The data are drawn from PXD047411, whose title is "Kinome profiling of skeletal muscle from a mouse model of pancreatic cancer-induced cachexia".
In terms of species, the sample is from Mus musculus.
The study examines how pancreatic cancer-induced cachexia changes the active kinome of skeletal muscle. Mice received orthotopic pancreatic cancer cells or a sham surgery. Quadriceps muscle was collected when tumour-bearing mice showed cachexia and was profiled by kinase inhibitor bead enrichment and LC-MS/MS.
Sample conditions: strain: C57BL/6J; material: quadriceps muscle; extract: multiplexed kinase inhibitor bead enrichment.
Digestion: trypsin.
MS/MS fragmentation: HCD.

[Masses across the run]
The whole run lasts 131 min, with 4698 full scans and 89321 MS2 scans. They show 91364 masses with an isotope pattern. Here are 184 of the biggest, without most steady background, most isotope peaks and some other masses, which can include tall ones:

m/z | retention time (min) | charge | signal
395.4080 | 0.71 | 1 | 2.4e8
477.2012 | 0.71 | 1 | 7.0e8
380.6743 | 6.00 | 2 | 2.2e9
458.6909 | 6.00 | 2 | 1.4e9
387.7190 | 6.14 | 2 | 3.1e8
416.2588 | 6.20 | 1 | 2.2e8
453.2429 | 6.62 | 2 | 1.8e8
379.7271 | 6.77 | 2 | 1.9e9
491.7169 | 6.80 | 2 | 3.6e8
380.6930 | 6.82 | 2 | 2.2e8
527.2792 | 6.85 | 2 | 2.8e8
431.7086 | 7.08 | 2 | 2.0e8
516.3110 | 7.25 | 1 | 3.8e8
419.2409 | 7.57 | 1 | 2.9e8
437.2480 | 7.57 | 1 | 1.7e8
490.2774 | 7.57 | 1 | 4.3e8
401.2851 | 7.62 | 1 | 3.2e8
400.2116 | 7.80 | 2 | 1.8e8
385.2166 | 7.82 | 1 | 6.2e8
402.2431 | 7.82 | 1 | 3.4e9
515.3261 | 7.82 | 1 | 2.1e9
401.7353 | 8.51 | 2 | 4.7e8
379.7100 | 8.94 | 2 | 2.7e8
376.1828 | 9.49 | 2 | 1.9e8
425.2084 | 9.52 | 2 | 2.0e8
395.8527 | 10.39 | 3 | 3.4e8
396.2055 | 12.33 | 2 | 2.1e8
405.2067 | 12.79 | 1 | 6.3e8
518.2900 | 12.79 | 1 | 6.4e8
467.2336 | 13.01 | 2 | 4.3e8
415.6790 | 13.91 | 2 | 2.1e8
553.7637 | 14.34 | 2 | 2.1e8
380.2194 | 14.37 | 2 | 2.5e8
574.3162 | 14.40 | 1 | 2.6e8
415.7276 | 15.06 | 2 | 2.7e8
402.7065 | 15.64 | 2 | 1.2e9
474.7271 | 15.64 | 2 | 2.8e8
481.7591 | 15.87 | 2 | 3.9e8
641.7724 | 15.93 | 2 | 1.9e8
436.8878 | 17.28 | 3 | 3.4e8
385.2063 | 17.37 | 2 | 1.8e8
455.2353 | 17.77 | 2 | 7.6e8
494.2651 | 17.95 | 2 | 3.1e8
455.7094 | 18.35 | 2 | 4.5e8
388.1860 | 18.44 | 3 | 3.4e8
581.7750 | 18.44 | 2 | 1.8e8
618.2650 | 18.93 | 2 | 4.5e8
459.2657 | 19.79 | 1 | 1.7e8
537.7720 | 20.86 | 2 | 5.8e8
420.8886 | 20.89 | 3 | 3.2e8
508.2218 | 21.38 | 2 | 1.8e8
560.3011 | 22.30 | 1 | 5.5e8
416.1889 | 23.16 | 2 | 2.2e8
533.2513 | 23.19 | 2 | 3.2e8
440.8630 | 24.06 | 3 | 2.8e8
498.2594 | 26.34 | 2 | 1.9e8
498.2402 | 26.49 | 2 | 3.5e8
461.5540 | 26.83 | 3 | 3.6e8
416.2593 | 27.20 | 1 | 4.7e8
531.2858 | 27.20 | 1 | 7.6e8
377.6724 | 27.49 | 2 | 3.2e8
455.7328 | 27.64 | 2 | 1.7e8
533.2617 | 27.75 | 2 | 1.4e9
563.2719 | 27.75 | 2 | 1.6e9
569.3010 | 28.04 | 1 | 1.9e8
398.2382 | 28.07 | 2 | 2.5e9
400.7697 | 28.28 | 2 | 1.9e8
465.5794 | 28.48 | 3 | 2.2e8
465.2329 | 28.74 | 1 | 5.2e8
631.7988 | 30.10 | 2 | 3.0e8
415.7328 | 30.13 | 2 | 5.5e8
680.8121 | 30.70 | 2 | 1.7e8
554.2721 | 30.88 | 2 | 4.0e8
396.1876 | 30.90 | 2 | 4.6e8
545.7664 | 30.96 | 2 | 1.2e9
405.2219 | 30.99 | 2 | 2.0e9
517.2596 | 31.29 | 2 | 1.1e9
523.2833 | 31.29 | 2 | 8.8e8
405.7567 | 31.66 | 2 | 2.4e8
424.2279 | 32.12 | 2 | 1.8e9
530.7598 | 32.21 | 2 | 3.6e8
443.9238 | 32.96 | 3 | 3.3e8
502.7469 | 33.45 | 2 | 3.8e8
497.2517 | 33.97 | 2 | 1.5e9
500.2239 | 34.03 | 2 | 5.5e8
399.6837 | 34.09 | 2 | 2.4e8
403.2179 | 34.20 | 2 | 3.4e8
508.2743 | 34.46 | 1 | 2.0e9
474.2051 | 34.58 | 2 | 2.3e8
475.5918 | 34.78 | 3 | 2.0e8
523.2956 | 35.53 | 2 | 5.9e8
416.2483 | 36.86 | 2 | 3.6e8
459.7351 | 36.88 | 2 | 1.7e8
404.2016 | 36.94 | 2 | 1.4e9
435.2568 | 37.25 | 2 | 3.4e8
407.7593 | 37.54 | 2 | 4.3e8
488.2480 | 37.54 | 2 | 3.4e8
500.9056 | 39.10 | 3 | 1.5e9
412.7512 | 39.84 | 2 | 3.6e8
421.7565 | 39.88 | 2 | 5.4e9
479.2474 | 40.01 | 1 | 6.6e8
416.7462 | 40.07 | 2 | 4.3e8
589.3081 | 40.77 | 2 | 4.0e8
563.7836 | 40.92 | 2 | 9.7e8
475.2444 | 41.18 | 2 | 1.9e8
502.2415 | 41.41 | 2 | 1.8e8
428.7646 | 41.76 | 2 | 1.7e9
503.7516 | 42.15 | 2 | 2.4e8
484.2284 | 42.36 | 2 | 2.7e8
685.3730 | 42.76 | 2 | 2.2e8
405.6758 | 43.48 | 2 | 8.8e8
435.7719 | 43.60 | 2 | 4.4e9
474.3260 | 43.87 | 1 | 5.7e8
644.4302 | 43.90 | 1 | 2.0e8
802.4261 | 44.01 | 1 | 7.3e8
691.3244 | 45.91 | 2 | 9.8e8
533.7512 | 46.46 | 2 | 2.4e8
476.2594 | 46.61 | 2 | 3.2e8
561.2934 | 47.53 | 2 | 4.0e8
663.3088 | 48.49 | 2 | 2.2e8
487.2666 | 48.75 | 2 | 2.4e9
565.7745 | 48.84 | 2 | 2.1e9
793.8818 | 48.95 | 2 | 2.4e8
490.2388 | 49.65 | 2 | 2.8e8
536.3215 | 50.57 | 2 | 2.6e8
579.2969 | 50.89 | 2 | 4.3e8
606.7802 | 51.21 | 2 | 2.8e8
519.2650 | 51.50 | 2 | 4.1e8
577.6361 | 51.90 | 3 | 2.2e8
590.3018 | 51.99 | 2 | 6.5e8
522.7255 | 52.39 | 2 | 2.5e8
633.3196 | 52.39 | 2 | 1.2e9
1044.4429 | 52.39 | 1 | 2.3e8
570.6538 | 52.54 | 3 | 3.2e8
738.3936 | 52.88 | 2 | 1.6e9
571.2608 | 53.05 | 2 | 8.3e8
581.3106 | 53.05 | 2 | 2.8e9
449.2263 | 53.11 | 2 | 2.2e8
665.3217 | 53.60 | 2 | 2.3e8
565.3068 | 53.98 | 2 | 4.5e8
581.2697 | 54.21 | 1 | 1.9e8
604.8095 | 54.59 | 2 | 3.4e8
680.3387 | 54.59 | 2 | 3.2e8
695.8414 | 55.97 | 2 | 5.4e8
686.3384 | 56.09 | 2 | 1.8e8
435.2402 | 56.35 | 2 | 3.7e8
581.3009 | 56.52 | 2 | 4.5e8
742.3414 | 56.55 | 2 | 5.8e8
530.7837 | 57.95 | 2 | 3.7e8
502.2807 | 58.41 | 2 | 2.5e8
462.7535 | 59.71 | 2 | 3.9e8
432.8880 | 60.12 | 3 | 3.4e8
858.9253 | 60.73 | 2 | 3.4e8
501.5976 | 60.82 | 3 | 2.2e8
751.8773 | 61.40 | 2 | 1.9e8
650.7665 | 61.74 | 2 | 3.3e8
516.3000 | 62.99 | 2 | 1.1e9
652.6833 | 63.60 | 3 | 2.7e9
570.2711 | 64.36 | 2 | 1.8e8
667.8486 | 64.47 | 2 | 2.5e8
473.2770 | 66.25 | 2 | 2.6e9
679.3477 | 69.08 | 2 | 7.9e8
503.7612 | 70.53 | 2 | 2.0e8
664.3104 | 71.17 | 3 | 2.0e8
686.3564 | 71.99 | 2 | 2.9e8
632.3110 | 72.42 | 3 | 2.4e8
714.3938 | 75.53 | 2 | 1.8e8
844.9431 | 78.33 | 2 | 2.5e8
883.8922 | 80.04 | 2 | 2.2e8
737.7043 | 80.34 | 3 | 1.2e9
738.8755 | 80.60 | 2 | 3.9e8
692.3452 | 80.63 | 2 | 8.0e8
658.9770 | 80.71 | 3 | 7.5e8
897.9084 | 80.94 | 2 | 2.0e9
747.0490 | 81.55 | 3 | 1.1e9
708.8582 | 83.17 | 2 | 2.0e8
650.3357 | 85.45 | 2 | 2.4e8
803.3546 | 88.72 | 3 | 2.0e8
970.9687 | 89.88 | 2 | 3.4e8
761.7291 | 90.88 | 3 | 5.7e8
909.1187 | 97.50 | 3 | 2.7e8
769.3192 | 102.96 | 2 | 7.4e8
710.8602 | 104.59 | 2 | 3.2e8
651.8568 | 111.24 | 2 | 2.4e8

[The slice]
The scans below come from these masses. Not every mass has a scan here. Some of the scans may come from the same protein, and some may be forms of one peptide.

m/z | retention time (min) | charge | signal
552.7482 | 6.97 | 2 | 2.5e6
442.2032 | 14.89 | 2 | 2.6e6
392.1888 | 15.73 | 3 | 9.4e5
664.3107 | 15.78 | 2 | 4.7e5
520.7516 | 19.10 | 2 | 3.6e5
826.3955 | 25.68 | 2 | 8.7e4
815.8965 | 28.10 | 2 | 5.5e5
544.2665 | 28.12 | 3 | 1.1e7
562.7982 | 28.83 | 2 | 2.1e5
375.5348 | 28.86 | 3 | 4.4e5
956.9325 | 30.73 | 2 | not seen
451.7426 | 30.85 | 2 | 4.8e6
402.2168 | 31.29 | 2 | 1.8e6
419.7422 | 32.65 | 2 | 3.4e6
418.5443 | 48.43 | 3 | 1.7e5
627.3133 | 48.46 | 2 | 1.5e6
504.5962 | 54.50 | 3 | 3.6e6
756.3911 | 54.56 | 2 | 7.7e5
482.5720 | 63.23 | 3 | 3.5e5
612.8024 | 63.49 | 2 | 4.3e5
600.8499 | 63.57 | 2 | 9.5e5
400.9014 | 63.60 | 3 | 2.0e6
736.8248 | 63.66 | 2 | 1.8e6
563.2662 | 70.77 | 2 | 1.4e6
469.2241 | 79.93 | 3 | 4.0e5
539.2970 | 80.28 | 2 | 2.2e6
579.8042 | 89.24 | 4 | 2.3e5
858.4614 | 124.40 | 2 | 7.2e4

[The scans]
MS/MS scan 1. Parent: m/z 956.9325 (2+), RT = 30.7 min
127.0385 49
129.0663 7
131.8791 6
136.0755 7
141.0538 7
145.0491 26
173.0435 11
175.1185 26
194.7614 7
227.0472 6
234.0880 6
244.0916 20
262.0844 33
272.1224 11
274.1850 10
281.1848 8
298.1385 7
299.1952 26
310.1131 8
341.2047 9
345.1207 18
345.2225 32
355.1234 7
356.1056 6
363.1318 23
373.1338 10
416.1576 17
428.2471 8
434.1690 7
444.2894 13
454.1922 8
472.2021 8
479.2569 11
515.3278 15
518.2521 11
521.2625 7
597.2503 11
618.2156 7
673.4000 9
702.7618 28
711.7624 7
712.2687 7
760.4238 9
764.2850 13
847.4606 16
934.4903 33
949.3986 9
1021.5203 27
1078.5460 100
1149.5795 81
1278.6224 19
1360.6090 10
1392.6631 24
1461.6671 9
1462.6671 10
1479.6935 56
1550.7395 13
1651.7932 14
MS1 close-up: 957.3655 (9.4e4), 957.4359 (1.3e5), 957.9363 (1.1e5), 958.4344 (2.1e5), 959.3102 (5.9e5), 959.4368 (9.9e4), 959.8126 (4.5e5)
Candidate sequences:
- TC(+57.02)TASNEAGSSSSSAAVAVR: 0.99
From: Titin (Ttn, A2ASS6)
Identified fragments: 129.0663: int. AG, 175.1185: y1, 234.0880: a2, 244.0916: int. NE, 262.0844: b2, 274.1850: y2, 345.1207: b3-H2O, 345.2225: y3, 363.1318: b3, 416.1576: b4-H2O, 434.1690: b4, 444.2894: y4, 515.3278: y5, 618.2156: b6-NH3, 673.4000: y7, 760.4238: y8, 764.2850: b7, 847.4606: y9, 934.4903: y10, 1021.5203: y11, 1078.5460: y12, 1149.5795: y13, 1278.6224: y14, 1392.6631: y15, 1462.6671: y16-NH3, 1479.6935: y16, 1550.7395: y17, 1651.7932: y18

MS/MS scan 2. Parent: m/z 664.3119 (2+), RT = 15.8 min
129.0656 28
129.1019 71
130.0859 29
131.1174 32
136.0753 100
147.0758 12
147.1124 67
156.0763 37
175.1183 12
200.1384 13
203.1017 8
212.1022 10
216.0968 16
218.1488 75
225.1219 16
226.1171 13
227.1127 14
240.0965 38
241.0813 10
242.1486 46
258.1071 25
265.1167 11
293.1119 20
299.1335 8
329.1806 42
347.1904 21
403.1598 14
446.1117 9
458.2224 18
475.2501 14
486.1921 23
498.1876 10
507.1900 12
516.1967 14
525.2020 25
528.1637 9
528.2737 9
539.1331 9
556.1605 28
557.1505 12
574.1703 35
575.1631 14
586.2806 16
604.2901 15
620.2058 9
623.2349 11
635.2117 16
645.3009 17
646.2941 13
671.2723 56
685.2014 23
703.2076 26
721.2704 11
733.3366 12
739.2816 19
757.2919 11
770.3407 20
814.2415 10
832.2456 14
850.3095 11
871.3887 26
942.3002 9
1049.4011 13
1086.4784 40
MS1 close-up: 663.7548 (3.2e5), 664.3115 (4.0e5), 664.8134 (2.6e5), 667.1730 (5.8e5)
Candidate sequences:
- IQSQTVGQGSDAH: 0.99
From: Titin (Ttn, A2ASS6)
Identified fragments: 156.0763: y1, 225.1219: b2-NH3, 227.1127: y2, 242.1486: b2, 329.1806: b3, 486.1921: y5, 671.2723: y7, 770.3407: y8, 871.3887: y9, 1086.4784: y11

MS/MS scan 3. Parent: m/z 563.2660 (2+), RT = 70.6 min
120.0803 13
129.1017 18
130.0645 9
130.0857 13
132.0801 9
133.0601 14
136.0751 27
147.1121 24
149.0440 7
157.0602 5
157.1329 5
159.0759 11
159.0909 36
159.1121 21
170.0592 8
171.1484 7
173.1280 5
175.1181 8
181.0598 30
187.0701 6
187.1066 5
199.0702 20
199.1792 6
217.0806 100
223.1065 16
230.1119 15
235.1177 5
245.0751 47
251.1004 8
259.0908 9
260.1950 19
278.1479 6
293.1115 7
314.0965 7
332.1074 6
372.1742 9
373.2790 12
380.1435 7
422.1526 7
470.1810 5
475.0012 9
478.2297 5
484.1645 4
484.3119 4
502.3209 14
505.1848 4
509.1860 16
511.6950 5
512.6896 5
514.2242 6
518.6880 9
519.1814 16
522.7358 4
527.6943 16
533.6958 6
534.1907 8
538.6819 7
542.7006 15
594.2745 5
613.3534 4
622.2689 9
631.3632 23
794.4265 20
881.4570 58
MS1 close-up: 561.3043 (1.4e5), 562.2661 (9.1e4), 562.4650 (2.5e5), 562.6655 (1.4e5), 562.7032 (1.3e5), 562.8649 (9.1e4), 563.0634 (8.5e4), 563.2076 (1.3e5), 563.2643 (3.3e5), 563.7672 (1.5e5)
Candidate sequences:
- DESYEELLK: 0.99
From: Titin (Ttn, A2ASS6)
Identified fragments: 129.1017: y1-H2O, 130.0857: y1-NH3, 136.0751: imm. Y, 147.1121: y1, 217.0806: a2, 223.1065: int. SY-CO, 245.0751: b2, 251.1004: int. SY, 259.0908: int. EE, 260.1950: y2, 293.1115: int. YE, 314.0965: b3-H2O, 332.1074: b3, 372.1742: int. EEL, 373.2790: y3, 380.1435: int. ESY, 422.1526: int. YEE, 484.3119: y4-H2O, 502.3209: y4, 509.1860: int. ESYE, 613.3534: y5-H2O, 631.3632: y5, 794.4265: y6, 881.4570: y7

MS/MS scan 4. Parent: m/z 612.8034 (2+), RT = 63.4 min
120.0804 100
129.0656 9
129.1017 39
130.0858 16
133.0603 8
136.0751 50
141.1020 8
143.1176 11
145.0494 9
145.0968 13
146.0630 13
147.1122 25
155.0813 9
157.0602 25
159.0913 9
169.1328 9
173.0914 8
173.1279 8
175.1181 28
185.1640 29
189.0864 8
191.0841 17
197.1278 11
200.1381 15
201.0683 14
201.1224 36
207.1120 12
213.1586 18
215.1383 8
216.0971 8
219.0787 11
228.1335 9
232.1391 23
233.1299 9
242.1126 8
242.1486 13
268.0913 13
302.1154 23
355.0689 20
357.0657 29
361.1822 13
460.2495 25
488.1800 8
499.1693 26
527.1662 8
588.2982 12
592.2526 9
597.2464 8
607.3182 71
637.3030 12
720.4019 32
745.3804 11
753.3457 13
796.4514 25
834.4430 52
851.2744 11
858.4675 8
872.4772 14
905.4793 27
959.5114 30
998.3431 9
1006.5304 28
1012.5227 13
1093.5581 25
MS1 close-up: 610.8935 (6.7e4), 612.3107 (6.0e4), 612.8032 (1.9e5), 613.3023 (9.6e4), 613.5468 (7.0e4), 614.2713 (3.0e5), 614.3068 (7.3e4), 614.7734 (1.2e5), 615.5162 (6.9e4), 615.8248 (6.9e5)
Candidate sequences:
- MSTANLFVEGR: 0.99
From: Titin (Ttn, A2ASS6)
Identified fragments: 120.0804: imm. F, 145.0968: int. TA-CO, 155.0813: int. TA-H2O, 173.0914: int. TA, 175.1181: y1, 189.0864: int. ST, 191.0841: a2, 200.1381: int. NL-CO, 201.0683: b2-H2O, 219.0787: b2, 228.1335: int. NL, 232.1391: y2, 302.1154: b3-H2O, 361.1822: y3, 460.2495: y4, 488.1800: b5-NH3, 607.3182: y5, 720.4019: y6, 834.4430: y7, 905.4793: y8, 1006.5304: y9, 1093.5581: y10

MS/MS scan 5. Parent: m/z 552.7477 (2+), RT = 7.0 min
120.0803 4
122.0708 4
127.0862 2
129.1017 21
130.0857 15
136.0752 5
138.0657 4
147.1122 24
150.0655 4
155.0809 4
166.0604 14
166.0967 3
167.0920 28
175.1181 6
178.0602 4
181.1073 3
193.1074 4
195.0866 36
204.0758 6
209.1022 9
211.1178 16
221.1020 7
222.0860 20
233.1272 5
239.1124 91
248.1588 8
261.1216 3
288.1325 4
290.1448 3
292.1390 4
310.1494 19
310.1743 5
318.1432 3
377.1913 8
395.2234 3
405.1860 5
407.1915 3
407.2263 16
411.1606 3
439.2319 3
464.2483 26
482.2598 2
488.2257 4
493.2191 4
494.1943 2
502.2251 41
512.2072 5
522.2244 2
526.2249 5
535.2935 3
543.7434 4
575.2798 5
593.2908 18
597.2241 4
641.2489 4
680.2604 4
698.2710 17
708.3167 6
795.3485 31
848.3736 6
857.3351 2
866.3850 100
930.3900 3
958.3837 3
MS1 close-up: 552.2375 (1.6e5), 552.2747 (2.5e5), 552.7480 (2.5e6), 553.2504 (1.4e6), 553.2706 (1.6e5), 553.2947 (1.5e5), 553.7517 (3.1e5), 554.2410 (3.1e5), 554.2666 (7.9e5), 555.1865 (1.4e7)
Candidate sequences:
- THASDEGPYK: 0.99
From: Titin (Ttn, A2ASS6)
Identified fragments: 127.0862: int. GP-CO, 129.1017: y1-H2O, 130.0857: y1-NH3, 136.0752: imm. Y, 147.1122: y1, 155.0809: int. GP, 181.1073: int. HA-CO, 209.1022: int. HA, 211.1178: a2, 221.1020: b2-H2O, 233.1272: int. PY-CO, 239.1124: b2, 261.1216: int. PY, 292.1390: b3-H2O, 310.1494: b3, 310.1743: y2, 318.1432: int. GPY, 407.2263: y3, 411.1606: int. HASD, 464.2483: y4, 493.2191: y9-H2O++, 494.1943: b5-H2O, 502.2251: y9++, 512.2072: b5, 543.7434: prec-H2O++, 575.2798: y5-H2O, 593.2908: y5, 641.2489: b6, 680.2604: b7-H2O, 698.2710: b7, 708.3167: y6, 795.3485: y7, 848.3736: y8-H2O, 866.3850: y8, 930.3900: a9, 958.3837: b9

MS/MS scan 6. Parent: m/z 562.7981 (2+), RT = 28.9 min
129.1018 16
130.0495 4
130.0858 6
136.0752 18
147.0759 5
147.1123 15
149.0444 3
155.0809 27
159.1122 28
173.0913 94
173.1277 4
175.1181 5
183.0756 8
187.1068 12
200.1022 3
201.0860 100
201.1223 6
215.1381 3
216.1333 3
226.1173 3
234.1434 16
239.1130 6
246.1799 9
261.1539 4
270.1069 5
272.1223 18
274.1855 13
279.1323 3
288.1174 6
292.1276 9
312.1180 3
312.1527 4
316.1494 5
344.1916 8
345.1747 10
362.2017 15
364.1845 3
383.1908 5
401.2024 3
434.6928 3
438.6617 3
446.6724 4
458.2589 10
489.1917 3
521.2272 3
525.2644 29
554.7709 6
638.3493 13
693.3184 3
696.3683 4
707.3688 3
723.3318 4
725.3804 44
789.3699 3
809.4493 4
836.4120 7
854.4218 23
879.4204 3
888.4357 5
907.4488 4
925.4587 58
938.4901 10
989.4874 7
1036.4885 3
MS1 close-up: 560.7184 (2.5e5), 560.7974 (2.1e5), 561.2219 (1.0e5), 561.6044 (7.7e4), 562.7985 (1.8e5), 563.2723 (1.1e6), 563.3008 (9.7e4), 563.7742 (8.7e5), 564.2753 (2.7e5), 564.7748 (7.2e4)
Candidate sequences:
- SVELTHPDVK: 0.85
From: Titin (Ttn, A2ASS6)
Identified fragments: 129.1018: y1-H2O, 130.0858: y1-NH3, 147.1123: y1, 159.1122: a2, 187.1068: b2, 246.1799: y2, 316.1494: b3, 458.2589: y4, 696.3683: y6, 809.4493: y7, 879.4204: b8, 938.4901: y8

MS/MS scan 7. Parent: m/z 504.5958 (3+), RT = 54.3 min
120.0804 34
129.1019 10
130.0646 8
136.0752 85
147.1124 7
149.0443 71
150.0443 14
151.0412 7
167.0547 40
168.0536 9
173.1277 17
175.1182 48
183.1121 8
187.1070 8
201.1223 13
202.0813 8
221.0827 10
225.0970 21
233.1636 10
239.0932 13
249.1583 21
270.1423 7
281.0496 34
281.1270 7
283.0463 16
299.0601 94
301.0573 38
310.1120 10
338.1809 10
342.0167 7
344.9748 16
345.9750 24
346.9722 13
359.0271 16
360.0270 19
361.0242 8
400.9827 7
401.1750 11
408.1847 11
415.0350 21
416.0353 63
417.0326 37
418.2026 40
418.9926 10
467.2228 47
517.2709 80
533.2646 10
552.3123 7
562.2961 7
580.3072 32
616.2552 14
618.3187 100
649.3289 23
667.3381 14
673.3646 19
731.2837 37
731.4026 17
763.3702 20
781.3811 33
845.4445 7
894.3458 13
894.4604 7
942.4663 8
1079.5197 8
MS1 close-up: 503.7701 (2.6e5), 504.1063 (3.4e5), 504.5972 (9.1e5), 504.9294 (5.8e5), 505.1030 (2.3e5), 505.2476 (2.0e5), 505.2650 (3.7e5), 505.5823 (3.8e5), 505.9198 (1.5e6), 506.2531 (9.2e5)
Candidate sequences:
- HSLELSNLTVQDR: 0.99
From: Titin (Ttn, A2ASS6)
Identified fragments: 175.1182: y1, 225.0970: b2, 338.1809: b3, 401.1750: y3-NH3, 418.2026: y3, 467.2228: b4, 517.2709: y4, 552.3123: a5, 562.2961: b5-H2O, 580.3072: b5, 618.3187: y5, 649.3289: b6-H2O, 667.3381: b6, 731.4026: y6, 763.3702: b7-H2O, 781.3811: b7, 845.4445: y7, 894.4604: b8

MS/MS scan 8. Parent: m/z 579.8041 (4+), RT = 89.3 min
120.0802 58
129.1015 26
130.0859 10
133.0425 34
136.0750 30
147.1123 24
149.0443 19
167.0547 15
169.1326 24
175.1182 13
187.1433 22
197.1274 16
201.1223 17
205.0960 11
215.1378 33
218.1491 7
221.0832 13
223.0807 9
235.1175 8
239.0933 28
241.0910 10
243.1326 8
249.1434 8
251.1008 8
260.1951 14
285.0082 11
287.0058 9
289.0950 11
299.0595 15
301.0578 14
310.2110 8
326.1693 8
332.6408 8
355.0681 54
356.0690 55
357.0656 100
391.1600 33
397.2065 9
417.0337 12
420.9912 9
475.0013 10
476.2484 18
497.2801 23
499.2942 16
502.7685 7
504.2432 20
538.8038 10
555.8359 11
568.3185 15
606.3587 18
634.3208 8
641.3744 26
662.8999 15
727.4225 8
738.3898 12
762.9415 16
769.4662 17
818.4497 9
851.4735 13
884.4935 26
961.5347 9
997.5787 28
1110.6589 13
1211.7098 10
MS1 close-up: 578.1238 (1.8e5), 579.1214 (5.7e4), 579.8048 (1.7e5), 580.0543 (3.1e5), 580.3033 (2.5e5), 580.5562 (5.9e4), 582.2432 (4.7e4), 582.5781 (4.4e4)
Candidate sequences:
- FGADIC(+57.02)QAELTIIDKPHFIK: 0.99
From: Titin (Ttn, A2ASS6)
Identified fragments: 120.0802: imm. F, 129.1015: y1-H2O, 130.0859: y1-NH3, 133.0425: imm. C(cam), 147.1123: y1, 205.0960: b2, 260.1951: y2, 391.1600: b4, 476.2484: a5, 499.2942: y8++, 504.2432: b5, 555.8359: y9++, 606.3587: y10++, 641.3744: y5, 662.8999: y11++, 727.4225: y12++, 762.9415: y13++, 769.4662: y6, 818.4497: y14-NH3++, 884.4935: y7, 997.5787: y8, 1110.6589: y9, 1211.7098: y10

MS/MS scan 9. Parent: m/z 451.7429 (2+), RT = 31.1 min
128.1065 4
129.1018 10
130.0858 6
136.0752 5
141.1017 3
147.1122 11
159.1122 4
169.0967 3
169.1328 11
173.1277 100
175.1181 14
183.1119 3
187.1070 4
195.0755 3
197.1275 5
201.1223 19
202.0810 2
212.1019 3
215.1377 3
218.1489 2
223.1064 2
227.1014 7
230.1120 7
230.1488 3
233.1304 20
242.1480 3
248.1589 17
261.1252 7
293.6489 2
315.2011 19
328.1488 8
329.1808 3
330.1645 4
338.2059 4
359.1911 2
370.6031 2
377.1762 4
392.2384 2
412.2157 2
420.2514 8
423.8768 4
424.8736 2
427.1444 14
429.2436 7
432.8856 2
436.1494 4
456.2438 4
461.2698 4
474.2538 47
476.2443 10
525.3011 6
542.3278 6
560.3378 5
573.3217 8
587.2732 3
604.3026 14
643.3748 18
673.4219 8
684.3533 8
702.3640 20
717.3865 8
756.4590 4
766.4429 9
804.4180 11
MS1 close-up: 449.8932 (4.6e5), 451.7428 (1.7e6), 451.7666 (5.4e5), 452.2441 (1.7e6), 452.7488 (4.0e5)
Candidate sequences:
- SIEVPETK: 0.99
From: Titin (Ttn, A2ASS6)
Identified fragments: 129.1018: y1-H2O, 130.0858: y1-NH3, 147.1122: y1, 169.1328: int. VP-CO, 173.1277: a2, 183.1119: b2-H2O, 197.1275: int. VP, 201.1223: b2, 227.1014: int. PE, 230.1488: y2-H2O, 248.1589: y2, 328.1488: int. PET, 330.1645: b3, 359.1911: y3-H2O, 456.2438: y4-H2O, 474.2538: y4, 573.3217: y5, 684.3533: y6-H2O, 702.3640: y6

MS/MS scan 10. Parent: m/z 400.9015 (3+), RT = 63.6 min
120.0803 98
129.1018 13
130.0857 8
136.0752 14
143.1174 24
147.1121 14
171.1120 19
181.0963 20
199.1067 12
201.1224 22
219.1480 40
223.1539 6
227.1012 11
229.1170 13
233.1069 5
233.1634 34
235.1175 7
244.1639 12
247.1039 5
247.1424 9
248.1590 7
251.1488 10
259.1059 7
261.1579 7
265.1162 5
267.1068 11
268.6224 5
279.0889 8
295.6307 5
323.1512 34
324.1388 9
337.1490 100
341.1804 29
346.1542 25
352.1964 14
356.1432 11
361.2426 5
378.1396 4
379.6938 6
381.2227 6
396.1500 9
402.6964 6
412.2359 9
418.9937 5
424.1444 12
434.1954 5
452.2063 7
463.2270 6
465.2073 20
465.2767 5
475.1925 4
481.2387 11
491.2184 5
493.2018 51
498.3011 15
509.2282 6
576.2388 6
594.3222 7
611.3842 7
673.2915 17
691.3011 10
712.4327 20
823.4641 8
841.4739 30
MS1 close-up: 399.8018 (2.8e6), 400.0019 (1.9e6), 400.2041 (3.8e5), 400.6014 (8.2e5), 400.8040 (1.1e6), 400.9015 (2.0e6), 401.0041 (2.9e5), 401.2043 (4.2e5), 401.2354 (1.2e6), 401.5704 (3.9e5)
Candidate sequences:
- LFVETLHITK: 0.99
From: Titin (Ttn, A2ASS6)
Identified fragments: 120.0803: imm. F, 129.1018: y1-H2O, 130.0857: y1-NH3, 147.1121: y1, 233.1634: a2, 248.1590: y2, 261.1579: b2, 352.1964: int. TLH, 361.2426: y3, 412.2359: y7-H2O++, 465.2767: int. TLHI, 481.2387: int. ETLH, 498.3011: y4, 611.3842: y5, 712.4327: y6, 823.4641: y7-H2O, 841.4739: y7

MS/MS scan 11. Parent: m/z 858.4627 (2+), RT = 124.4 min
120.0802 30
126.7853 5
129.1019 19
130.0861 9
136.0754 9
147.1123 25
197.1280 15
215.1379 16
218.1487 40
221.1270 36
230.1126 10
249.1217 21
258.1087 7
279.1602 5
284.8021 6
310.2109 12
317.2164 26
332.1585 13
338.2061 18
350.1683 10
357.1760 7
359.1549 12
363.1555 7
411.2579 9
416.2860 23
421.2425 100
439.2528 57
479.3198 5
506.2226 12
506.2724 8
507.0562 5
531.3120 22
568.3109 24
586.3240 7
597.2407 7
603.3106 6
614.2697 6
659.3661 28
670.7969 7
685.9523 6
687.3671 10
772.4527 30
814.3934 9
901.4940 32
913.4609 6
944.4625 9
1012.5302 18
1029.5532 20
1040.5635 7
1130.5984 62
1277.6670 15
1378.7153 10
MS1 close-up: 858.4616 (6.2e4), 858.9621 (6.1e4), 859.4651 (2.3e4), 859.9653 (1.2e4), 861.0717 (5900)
Candidate sequences:
- (-17.03)-QLITFTQELQDVVAK: 0.99
From: Titin (Ttn, A2ASS6)
Identified fragments: 120.0802: imm. F, 129.1019: y1-H2O, 130.0861: y1-NH3, 147.1123: y1, 197.1280: a2, 215.1379: int. IT, 218.1487: y2, 221.1270: int. TF-CO, 230.1126: int. TQ, 249.1217: int. TF, 258.1087: int. QE, 310.2109: a3, 317.2164: y3, 332.1585: int. TFT-H2O, 338.2061: b3, 350.1683: int. TFT, 357.1760: int. LQD, 359.1549: int. TQE, 411.2579: a4, 416.2860: y4, 421.2425: b4-H2O, 439.2528: b4, 506.2226: int. FTQE, 506.2724: y9-H2O++, 531.3120: y5, 568.3109: b5-H2O, 586.3240: b5, 659.3661: y6, 687.3671: b6, 772.4527: y7, 901.4940: y8, 944.4625: b8, 1012.5302: y9-NH3, 1029.5532: y9, 1130.5984: y10, 1277.6670: y11, 1378.7153: y12

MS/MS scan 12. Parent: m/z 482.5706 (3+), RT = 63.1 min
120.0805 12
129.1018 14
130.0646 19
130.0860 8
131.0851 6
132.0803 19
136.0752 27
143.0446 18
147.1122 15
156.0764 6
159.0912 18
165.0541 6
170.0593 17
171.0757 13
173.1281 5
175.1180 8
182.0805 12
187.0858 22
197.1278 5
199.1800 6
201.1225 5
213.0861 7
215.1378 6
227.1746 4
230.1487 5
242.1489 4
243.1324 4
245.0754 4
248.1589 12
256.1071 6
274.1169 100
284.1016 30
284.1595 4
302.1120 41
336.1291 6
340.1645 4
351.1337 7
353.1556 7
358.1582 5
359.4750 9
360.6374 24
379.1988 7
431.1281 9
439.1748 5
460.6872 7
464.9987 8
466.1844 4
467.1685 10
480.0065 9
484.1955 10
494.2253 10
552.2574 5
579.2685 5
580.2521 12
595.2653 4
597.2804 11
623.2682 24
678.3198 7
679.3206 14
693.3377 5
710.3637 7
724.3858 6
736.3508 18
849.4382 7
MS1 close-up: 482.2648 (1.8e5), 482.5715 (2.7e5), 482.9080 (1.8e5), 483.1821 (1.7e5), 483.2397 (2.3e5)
Candidate sequences:
- QSHMLLIEDMTK: 0.99
From: Titin (Ttn, A2ASS6)
Identified fragments: 129.1018: y1-H2O, 130.0860: y1-NH3, 147.1122: y1, 230.1487: y2-H2O, 248.1589: y2, 336.1291: b3-NH3, 353.1556: b3, 358.1582: int. IED, 379.1988: y3, 466.1844: b4-H2O, 467.1685: b4-NH3, 484.1955: b4, 494.2253: y4, 579.2685: b5-H2O, 580.2521: b5-NH3, 597.2804: b5, 623.2682: y5, 693.3377: b6-NH3, 710.3637: b6, 736.3508: y6, 849.4382: y7

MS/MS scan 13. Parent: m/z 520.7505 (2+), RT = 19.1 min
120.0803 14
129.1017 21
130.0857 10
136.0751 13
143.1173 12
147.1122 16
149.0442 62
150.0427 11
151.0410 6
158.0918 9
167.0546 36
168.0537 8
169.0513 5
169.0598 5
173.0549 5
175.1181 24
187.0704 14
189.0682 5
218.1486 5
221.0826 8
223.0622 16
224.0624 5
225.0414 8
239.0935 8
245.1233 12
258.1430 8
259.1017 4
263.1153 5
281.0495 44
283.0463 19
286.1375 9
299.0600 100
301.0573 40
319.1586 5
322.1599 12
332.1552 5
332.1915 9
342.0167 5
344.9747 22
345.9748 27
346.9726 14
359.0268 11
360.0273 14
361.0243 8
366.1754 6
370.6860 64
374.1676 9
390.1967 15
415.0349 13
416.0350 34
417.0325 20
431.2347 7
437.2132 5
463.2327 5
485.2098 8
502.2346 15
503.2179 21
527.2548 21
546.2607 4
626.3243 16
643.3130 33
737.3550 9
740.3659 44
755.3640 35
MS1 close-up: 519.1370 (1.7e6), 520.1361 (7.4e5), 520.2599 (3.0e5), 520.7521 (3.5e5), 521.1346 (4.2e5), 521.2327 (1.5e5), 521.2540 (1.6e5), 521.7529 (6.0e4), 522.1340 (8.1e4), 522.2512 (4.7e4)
Candidate sequences:
- DGIEVHAGDK: 0.90
From: Titin (Ttn, A2ASS6)
Identified fragments: 129.1017: y1-H2O, 130.0857: y1-NH3, 147.1122: y1, 173.0549: b2, 258.1430: a3, 286.1375: b3, 319.1586: y3, 390.1967: y4, 527.2548: y5, 626.3243: y6, 737.3550: y7-H2O, 755.3640: y7
Likely also present: EGIPPDQQR (2+, m/z 520.26): 175.1181: y1, 187.0704: b2, 431.2347: y3, 546.2607: y4, 643.3130: y5, 740.3659: y6

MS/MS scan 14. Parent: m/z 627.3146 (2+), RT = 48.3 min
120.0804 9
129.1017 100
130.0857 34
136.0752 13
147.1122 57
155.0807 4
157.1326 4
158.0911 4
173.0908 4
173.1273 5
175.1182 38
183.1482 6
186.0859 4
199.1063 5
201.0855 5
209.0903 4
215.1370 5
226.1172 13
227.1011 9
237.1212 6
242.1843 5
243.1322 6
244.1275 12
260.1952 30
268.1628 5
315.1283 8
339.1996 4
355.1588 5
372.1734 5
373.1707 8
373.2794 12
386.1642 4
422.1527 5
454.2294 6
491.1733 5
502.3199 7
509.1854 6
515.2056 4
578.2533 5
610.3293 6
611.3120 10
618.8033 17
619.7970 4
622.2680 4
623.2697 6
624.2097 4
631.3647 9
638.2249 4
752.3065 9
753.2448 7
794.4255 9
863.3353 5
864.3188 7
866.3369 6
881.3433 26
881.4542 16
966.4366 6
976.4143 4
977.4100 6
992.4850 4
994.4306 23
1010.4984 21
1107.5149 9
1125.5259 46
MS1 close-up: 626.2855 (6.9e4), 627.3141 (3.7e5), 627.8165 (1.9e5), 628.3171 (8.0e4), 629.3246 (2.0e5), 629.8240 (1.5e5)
Relative to scan 3, the neutral mass is about 128.10 Da heavier. Recurring here: that scan's y1, y2, y3, y4, y5, y6 and y7. Shifted by that mass: scan 3's b2 to 373.1707 (b3 here).
Candidate sequences:
- KDESYEELLK: 0.99
From: Titin (Ttn, A2ASS6)
Identified fragments: 129.1017: y1-H2O, 130.0857: y1-NH3, 136.0752: imm. Y, 147.1122: y1, 215.1370: int. EL-CO, 226.1172: b2-H2O, 227.1011: b2-NH3, 242.1843: y2-H2O, 243.1322: int. EL, 244.1275: b2, 260.1952: y2, 355.1588: b3-H2O, 372.1734: int. EEL, 373.1707: b3, 373.2794: y3, 422.1527: int. YEE, 502.3199: y4, 509.1854: int. ESYE, 618.8033: prec-NH3++, 623.2697: b5, 631.3647: y5, 752.3065: b6, 794.4255: y6, 863.3353: b7-H2O, 864.3188: b7-NH3, 881.3433: b7, 881.4542: y7, 966.4366: a8, 976.4143: b8-H2O, 977.4100: b8-NH3, 992.4850: y8-H2O, 994.4306: b8, 1010.4984: y8, 1107.5149: b9, 1125.5259: y9

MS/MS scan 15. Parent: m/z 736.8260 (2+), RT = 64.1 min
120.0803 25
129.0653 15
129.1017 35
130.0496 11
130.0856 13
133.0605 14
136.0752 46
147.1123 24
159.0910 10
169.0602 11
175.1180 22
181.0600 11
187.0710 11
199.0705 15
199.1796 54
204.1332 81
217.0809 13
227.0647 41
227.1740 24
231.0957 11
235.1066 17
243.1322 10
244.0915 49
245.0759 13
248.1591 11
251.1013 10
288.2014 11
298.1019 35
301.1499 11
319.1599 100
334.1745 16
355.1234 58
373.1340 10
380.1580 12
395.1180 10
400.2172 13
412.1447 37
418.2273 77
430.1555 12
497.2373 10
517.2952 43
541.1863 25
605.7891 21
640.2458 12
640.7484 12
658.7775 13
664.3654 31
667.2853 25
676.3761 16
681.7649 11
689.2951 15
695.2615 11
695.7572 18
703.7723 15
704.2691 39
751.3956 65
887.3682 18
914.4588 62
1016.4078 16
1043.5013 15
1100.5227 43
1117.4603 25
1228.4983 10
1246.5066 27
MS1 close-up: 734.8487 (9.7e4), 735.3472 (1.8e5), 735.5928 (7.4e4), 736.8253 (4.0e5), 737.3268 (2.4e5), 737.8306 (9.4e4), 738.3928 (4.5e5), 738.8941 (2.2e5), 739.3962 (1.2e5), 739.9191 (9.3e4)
Candidate sequences:
- EDQGEYSFVVDGK: 0.99
From: Titin (Ttn, A2ASS6)
Identified fragments: 120.0803: imm. F, 129.1017: y1-H2O, 130.0856: y1-NH3, 136.0752: imm. Y, 147.1123: y1, 169.0602: int. GE-H2O, 187.0710: int. GE, 204.1332: y2, 217.0809: a2, 227.0647: b2-H2O, 235.1066: int. SF, 244.0915: int. DQ, 245.0759: b2, 251.1013: int. YS, 301.1499: y3-H2O, 319.1599: y3, 334.1745: int. SFV, 355.1234: b3-H2O, 373.1340: b3, 400.2172: y4-H2O, 412.1447: b4-H2O, 418.2273: y4, 430.1555: b4, 497.2373: int. YSFV, 517.2952: y5, 541.1863: b5-H2O, 605.7891: y11-H2O++, 664.3654: y6, 751.3956: y7, 914.4588: y8, 1043.5013: y9, 1100.5227: y10

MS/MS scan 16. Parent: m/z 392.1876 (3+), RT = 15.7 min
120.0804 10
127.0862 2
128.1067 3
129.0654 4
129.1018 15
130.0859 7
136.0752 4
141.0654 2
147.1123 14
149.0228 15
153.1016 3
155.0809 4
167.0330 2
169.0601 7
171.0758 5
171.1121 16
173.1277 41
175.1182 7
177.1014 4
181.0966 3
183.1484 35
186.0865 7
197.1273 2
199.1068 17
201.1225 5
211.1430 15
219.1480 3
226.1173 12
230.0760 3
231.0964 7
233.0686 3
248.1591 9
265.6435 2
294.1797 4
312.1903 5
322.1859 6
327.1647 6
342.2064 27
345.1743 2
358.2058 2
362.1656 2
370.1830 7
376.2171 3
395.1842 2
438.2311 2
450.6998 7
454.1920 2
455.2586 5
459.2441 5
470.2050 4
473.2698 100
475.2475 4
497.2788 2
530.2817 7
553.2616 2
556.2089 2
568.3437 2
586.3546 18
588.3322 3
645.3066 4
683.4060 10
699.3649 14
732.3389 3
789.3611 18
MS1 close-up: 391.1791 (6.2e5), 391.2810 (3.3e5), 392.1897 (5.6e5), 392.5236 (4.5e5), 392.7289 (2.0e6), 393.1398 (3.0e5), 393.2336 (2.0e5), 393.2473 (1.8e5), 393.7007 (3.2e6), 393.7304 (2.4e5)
Candidate sequences:
- TVGQGSDAHFR: 0.98
From: Titin (Ttn, A2ASS6)
Identified fragments: 120.0804: imm. F, 173.1277: a2, 175.1182: y1, 201.1225: b2, 265.6435: y4++, 322.1859: y2, 395.1842: y7++, 450.6998: y8-NH3++, 459.2441: y3, 530.2817: y4, 645.3066: y5, 732.3389: y6, 789.3611: y7

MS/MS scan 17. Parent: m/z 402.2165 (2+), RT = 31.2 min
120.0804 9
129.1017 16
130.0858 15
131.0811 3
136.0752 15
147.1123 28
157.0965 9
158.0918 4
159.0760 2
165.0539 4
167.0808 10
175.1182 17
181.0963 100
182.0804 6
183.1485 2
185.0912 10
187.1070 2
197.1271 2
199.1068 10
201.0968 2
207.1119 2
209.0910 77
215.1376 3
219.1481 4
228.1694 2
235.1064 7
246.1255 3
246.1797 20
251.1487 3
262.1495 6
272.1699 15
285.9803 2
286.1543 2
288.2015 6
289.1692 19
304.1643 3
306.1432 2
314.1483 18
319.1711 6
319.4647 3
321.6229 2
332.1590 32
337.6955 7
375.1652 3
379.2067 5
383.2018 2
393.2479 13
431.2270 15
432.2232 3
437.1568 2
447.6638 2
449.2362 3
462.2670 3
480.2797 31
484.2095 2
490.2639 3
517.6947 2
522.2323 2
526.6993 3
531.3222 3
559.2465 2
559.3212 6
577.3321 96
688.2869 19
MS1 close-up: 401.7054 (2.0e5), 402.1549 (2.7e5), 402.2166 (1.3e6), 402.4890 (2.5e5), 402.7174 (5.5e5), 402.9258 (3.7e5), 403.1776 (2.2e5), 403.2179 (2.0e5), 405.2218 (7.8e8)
Candidate sequences:
- EPPSFVK: 0.99
From: Titin (Ttn, A2ASS6)
Identified fragments: 120.0804: imm. F, 129.1017: y1-H2O, 130.0858: y1-NH3, 147.1123: y1, 157.0965: int. PS-CO, 167.0808: int. PS-H2O, 185.0912: int. PS, 199.1068: a2, 207.1119: int. SF-CO, 209.0910: b2-H2O, 228.1694: y2-H2O, 235.1064: int. SF, 246.1797: y2, 289.1692: y5++, 306.1432: b3-H2O, 314.1483: int. PSF-H2O, 332.1590: int. PSF, 337.6955: y6++, 393.2479: y3, 431.2270: int. PSFV, 462.2670: y4-H2O, 480.2797: y4, 559.3212: y5-H2O, 577.3321: y5

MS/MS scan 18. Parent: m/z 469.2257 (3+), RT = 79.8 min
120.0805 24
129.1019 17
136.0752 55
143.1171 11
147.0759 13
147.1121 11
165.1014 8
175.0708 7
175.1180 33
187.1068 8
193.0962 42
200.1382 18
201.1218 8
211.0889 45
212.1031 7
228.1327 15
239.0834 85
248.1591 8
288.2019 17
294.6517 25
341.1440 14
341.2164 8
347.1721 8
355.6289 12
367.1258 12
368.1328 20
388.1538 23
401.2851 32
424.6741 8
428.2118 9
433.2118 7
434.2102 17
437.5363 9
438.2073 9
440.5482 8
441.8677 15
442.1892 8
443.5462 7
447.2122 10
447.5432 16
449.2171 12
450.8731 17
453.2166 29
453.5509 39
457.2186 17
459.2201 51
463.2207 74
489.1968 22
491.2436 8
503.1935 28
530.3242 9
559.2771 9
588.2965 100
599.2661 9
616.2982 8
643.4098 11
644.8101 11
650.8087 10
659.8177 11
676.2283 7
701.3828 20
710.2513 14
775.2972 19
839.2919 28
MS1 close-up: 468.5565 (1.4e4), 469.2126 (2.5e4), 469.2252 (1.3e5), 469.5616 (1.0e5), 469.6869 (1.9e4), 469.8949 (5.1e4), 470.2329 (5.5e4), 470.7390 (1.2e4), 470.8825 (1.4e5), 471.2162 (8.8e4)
Candidate sequences: no peptide assigned

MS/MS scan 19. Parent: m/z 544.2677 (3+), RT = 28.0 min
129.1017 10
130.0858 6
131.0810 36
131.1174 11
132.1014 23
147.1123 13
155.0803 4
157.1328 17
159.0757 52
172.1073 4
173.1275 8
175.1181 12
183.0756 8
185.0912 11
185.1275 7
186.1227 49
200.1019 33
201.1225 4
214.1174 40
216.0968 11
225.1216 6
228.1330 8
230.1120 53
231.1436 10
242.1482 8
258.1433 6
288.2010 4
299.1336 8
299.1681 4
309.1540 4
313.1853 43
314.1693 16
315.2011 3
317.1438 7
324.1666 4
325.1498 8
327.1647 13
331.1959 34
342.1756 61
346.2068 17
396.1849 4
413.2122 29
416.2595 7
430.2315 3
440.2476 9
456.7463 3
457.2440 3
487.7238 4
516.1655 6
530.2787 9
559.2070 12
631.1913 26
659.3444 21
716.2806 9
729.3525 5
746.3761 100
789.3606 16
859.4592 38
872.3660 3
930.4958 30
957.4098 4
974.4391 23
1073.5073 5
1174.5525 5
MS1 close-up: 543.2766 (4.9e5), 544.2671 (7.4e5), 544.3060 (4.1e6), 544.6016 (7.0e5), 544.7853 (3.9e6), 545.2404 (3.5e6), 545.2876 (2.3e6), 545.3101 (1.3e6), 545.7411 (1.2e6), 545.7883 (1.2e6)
Compared with scan 2, the neutral mass is about 303.17 Da heavier. The peaks in common include scan 2's b2. Shifted by that mass: scan 2's y2 to 530.2787 (y4 here), y5 to 789.3606 (y7 here), y7 to 974.4391 (y9 here), y8 to 1073.5073 (y10 here), y9 to 1174.5525 (y11 here).
Candidate sequences:
- IQSQTVGQGSDAHFR: 0.90
From: Titin (Ttn, A2ASS6)
Identified fragments: 175.1181: y1, 225.1216: b2-NH3, 242.1482: b2, 487.7238: y9++, 530.2787: y4, 789.3606: y7, 957.4098: y9-NH3, 974.4391: y9, 1073.5073: y10, 1174.5525: y11

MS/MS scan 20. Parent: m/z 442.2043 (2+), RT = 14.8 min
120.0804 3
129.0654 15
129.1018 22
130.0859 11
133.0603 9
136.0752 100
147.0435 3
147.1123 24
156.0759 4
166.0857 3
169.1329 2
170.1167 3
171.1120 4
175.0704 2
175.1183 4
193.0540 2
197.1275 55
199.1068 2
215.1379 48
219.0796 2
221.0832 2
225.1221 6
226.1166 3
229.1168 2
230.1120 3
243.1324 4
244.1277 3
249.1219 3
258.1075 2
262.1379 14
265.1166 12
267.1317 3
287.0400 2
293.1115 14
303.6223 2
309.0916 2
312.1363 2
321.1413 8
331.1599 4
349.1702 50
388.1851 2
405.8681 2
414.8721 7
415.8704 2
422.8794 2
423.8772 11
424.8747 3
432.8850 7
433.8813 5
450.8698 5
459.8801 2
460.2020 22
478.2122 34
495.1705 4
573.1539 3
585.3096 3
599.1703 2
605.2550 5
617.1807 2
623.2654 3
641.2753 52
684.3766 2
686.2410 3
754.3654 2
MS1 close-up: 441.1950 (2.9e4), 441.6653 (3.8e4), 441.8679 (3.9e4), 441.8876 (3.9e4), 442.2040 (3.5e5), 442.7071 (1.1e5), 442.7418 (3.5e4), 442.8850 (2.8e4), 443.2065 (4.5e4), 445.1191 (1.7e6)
Candidate sequences:
- EIYESDK: 0.99
From: Titin (Ttn, A2ASS6)
Identified fragments: 129.1018: y1-H2O, 130.0859: y1-NH3, 136.0752: imm. Y, 147.1123: y1, 215.1379: a2, 225.1221: b2-H2O, 243.1324: b2, 244.1277: y2-H2O, 262.1379: y2, 265.1166: int. YE-CO, 293.1115: int. YE, 312.1363: y5-H2O++, 321.1413: y5++, 331.1599: y3-H2O, 349.1702: y3, 388.1851: b3-H2O, 460.2020: y4-H2O, 478.2122: y4, 495.1705: int. YESD, 623.2654: y5-H2O, 641.2753: y5, 754.3654: y6

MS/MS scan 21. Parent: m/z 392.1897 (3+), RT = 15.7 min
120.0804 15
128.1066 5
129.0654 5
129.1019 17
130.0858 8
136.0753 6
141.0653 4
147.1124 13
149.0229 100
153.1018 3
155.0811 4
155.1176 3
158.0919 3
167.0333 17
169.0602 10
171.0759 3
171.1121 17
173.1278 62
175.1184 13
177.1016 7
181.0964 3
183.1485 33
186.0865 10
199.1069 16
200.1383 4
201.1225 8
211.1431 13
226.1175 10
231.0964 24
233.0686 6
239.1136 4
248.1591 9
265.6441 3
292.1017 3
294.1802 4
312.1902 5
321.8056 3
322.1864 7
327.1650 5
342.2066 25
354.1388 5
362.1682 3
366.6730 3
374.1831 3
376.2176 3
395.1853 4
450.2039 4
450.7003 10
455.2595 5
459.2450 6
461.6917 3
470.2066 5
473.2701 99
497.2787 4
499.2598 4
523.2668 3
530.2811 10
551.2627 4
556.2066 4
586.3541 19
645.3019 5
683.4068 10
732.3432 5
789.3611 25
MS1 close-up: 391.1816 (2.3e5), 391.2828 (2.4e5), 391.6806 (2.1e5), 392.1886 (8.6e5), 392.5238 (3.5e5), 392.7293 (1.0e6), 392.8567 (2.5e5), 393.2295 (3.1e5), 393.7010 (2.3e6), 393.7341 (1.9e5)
Same precursor as scan 16 and at about the same time. Recurring here: scan 16's y2, y3, y4, y4++, y5, y6, y7 and y7++.
Candidate sequences:
- TVGQGSDAHFR: 0.99
From: Titin (Ttn, A2ASS6)
Identified fragments: 120.0804: imm. F, 158.0919: y1-NH3, 173.1278: a2, 175.1184: y1, 201.1225: b2, 265.6441: y4++, 322.1864: y2, 366.6730: y6++, 395.1853: y7++, 450.2039: y8-H2O++, 450.7003: y8-NH3++, 459.2450: y3, 530.2811: y4, 645.3019: y5, 732.3432: y6, 789.3611: y7

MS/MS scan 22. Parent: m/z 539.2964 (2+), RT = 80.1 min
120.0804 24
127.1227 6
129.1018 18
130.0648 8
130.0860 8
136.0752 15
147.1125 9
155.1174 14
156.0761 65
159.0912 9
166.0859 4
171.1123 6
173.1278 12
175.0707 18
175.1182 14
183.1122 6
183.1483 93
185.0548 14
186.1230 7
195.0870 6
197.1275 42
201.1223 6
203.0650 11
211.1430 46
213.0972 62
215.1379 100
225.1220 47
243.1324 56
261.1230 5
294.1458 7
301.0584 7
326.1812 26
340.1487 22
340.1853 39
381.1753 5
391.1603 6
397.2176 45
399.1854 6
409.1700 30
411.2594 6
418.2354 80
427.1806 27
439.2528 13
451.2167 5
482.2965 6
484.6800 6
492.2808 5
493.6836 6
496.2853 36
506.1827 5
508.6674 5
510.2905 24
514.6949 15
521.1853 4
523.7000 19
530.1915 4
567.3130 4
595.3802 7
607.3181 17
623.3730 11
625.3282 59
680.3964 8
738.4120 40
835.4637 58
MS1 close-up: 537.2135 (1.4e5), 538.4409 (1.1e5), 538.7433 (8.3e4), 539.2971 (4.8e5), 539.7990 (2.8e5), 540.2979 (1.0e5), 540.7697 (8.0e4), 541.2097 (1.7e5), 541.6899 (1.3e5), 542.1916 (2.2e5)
Candidate sequences:
- IEPLEVALGH: 0.99
From: Titin (Ttn, A2ASS6)
Identified fragments: 156.0761: y1, 171.1123: int. VA, 183.1483: int. PL-CO, 195.0870: y2-H2O, 211.1430: int. PL, 213.0972: y2, 215.1379: a2, 225.1220: b2-H2O, 243.1324: b2, 326.1812: y3, 340.1853: b3, 397.2176: y4, 418.2354: y8++, 439.2528: int. PLEV, 496.2853: y5, 510.2905: int. PLEVA, 607.3181: y6-H2O, 623.3730: int. PLEVAL, 625.3282: y6, 738.4120: y7, 835.4637: y8

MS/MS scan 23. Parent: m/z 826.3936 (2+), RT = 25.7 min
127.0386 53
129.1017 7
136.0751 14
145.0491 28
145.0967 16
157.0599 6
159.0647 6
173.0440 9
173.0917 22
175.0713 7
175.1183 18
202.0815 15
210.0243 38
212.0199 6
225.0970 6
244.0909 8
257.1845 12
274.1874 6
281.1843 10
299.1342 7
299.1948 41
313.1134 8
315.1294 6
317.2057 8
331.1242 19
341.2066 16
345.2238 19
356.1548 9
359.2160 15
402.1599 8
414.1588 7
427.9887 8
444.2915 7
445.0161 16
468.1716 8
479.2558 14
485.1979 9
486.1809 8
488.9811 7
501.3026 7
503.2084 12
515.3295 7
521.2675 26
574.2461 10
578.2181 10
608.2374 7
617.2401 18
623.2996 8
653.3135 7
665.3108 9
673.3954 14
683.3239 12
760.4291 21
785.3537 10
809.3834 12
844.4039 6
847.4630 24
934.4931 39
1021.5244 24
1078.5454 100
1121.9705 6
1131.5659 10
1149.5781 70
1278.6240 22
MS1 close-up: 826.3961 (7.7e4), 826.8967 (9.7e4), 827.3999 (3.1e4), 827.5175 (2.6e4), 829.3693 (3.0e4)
Relative to scan 1, this peptide measures about 261.08 Da lighter. Shared peaks include scan 1's y7, y8, y9, y10, y11, y12, y13 and y14. Moved by the same mass: that scan's b4 to 173.0917 (b2 here), b7 to 503.2084 (b5 here).
Candidate sequences:
- TASNEAGSSSSSAAVAVR: 0.99
From: Titin (Ttn, A2ASS6)
Identified fragments: 145.0967: a2, 157.0599: int. SS-H2O, 173.0917: b2, 175.0713: int. SS, 175.1183: y1, 202.0815: int. SN, 244.0909: int. NE, 274.1874: y2, 313.1134: int. SNE-H2O, 315.1294: int. NEA, 331.1242: int. SNE, 345.2238: y3, 356.1548: b4-H2O, 402.1599: int. ASNE, 444.2915: y4, 485.1979: b5-H2O, 486.1809: b5-NH3, 503.2084: b5, 515.3295: y5, 574.2461: b6, 673.3954: y7, 760.4291: y8, 847.4630: y9, 934.4931: y10, 1021.5244: y11, 1078.5454: y12, 1131.5659: y13-H2O, 1149.5781: y13, 1278.6240: y14

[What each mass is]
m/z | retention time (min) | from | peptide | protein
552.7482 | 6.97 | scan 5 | THASDEGPYK | Ttn
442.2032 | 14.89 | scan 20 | EIYESDK | Ttn
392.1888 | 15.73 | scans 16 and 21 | TVGQGSDAHFR | Ttn
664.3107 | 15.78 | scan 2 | IQSQTVGQGSDAH | Ttn
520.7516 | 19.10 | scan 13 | DGIEVHAGDK | Ttn
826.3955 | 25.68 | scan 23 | TASNEAGSSSSSAAVAVR | Ttn
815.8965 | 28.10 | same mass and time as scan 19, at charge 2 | IQSQTVGQGSDAHFR | Ttn
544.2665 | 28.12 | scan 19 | IQSQTVGQGSDAHFR | Ttn
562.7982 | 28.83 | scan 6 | SVELTHPDVK | Ttn
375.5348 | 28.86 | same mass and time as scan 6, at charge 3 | SVELTHPDVK | Ttn
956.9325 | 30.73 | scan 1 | TC(+57.02)TASNEAGSSSSSAAVAVR | Ttn
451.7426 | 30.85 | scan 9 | SIEVPETK | Ttn
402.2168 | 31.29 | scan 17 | EPPSFVK | Ttn
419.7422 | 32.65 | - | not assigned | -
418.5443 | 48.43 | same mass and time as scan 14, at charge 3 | KDESYEELLK | Ttn
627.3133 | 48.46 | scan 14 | KDESYEELLK | Ttn
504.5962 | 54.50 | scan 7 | HSLELSNLTVQDR | Ttn
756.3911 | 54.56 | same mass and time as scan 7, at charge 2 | HSLELSNLTVQDR | Ttn
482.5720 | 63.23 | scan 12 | QSHMLLIEDMTK | Ttn
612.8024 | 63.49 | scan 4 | MSTANLFVEGR | Ttn
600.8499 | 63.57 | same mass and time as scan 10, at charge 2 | LFVETLHITK | Ttn
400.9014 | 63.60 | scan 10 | LFVETLHITK | Ttn
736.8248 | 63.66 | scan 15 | EDQGEYSFVVDGK | Ttn
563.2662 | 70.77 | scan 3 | DESYEELLK | Ttn
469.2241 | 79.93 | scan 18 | not assigned | -
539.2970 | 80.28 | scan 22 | IEPLEVALGH | Ttn
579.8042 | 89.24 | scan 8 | FGADIC(+57.02)QAELTIIDKPHFIK | Ttn
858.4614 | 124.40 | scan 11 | (-17.03)-QLITFTQELQDVVAK | Ttn

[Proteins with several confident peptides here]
- Scans 1, 2, 3, 4, 5, 6, 7, 8, 9, 10, 11, 12, 13, 14, 15, 16, 17, 19, 20, 21, 22 and 23: 21 peptides of Titin (Ttn, A2ASS6). These scans cover residues 2029-2038, 2090-2104, 2178-2192, 2216-2225, 2337-2349, 2414-2425, 2513-2522, 2733-2742, 2883-2892, 2896-2903, 3141-3151, 4350-4359, 4383-4389, 4494-4506, 4517-4536 and 4603-4629 of its 35213 residues.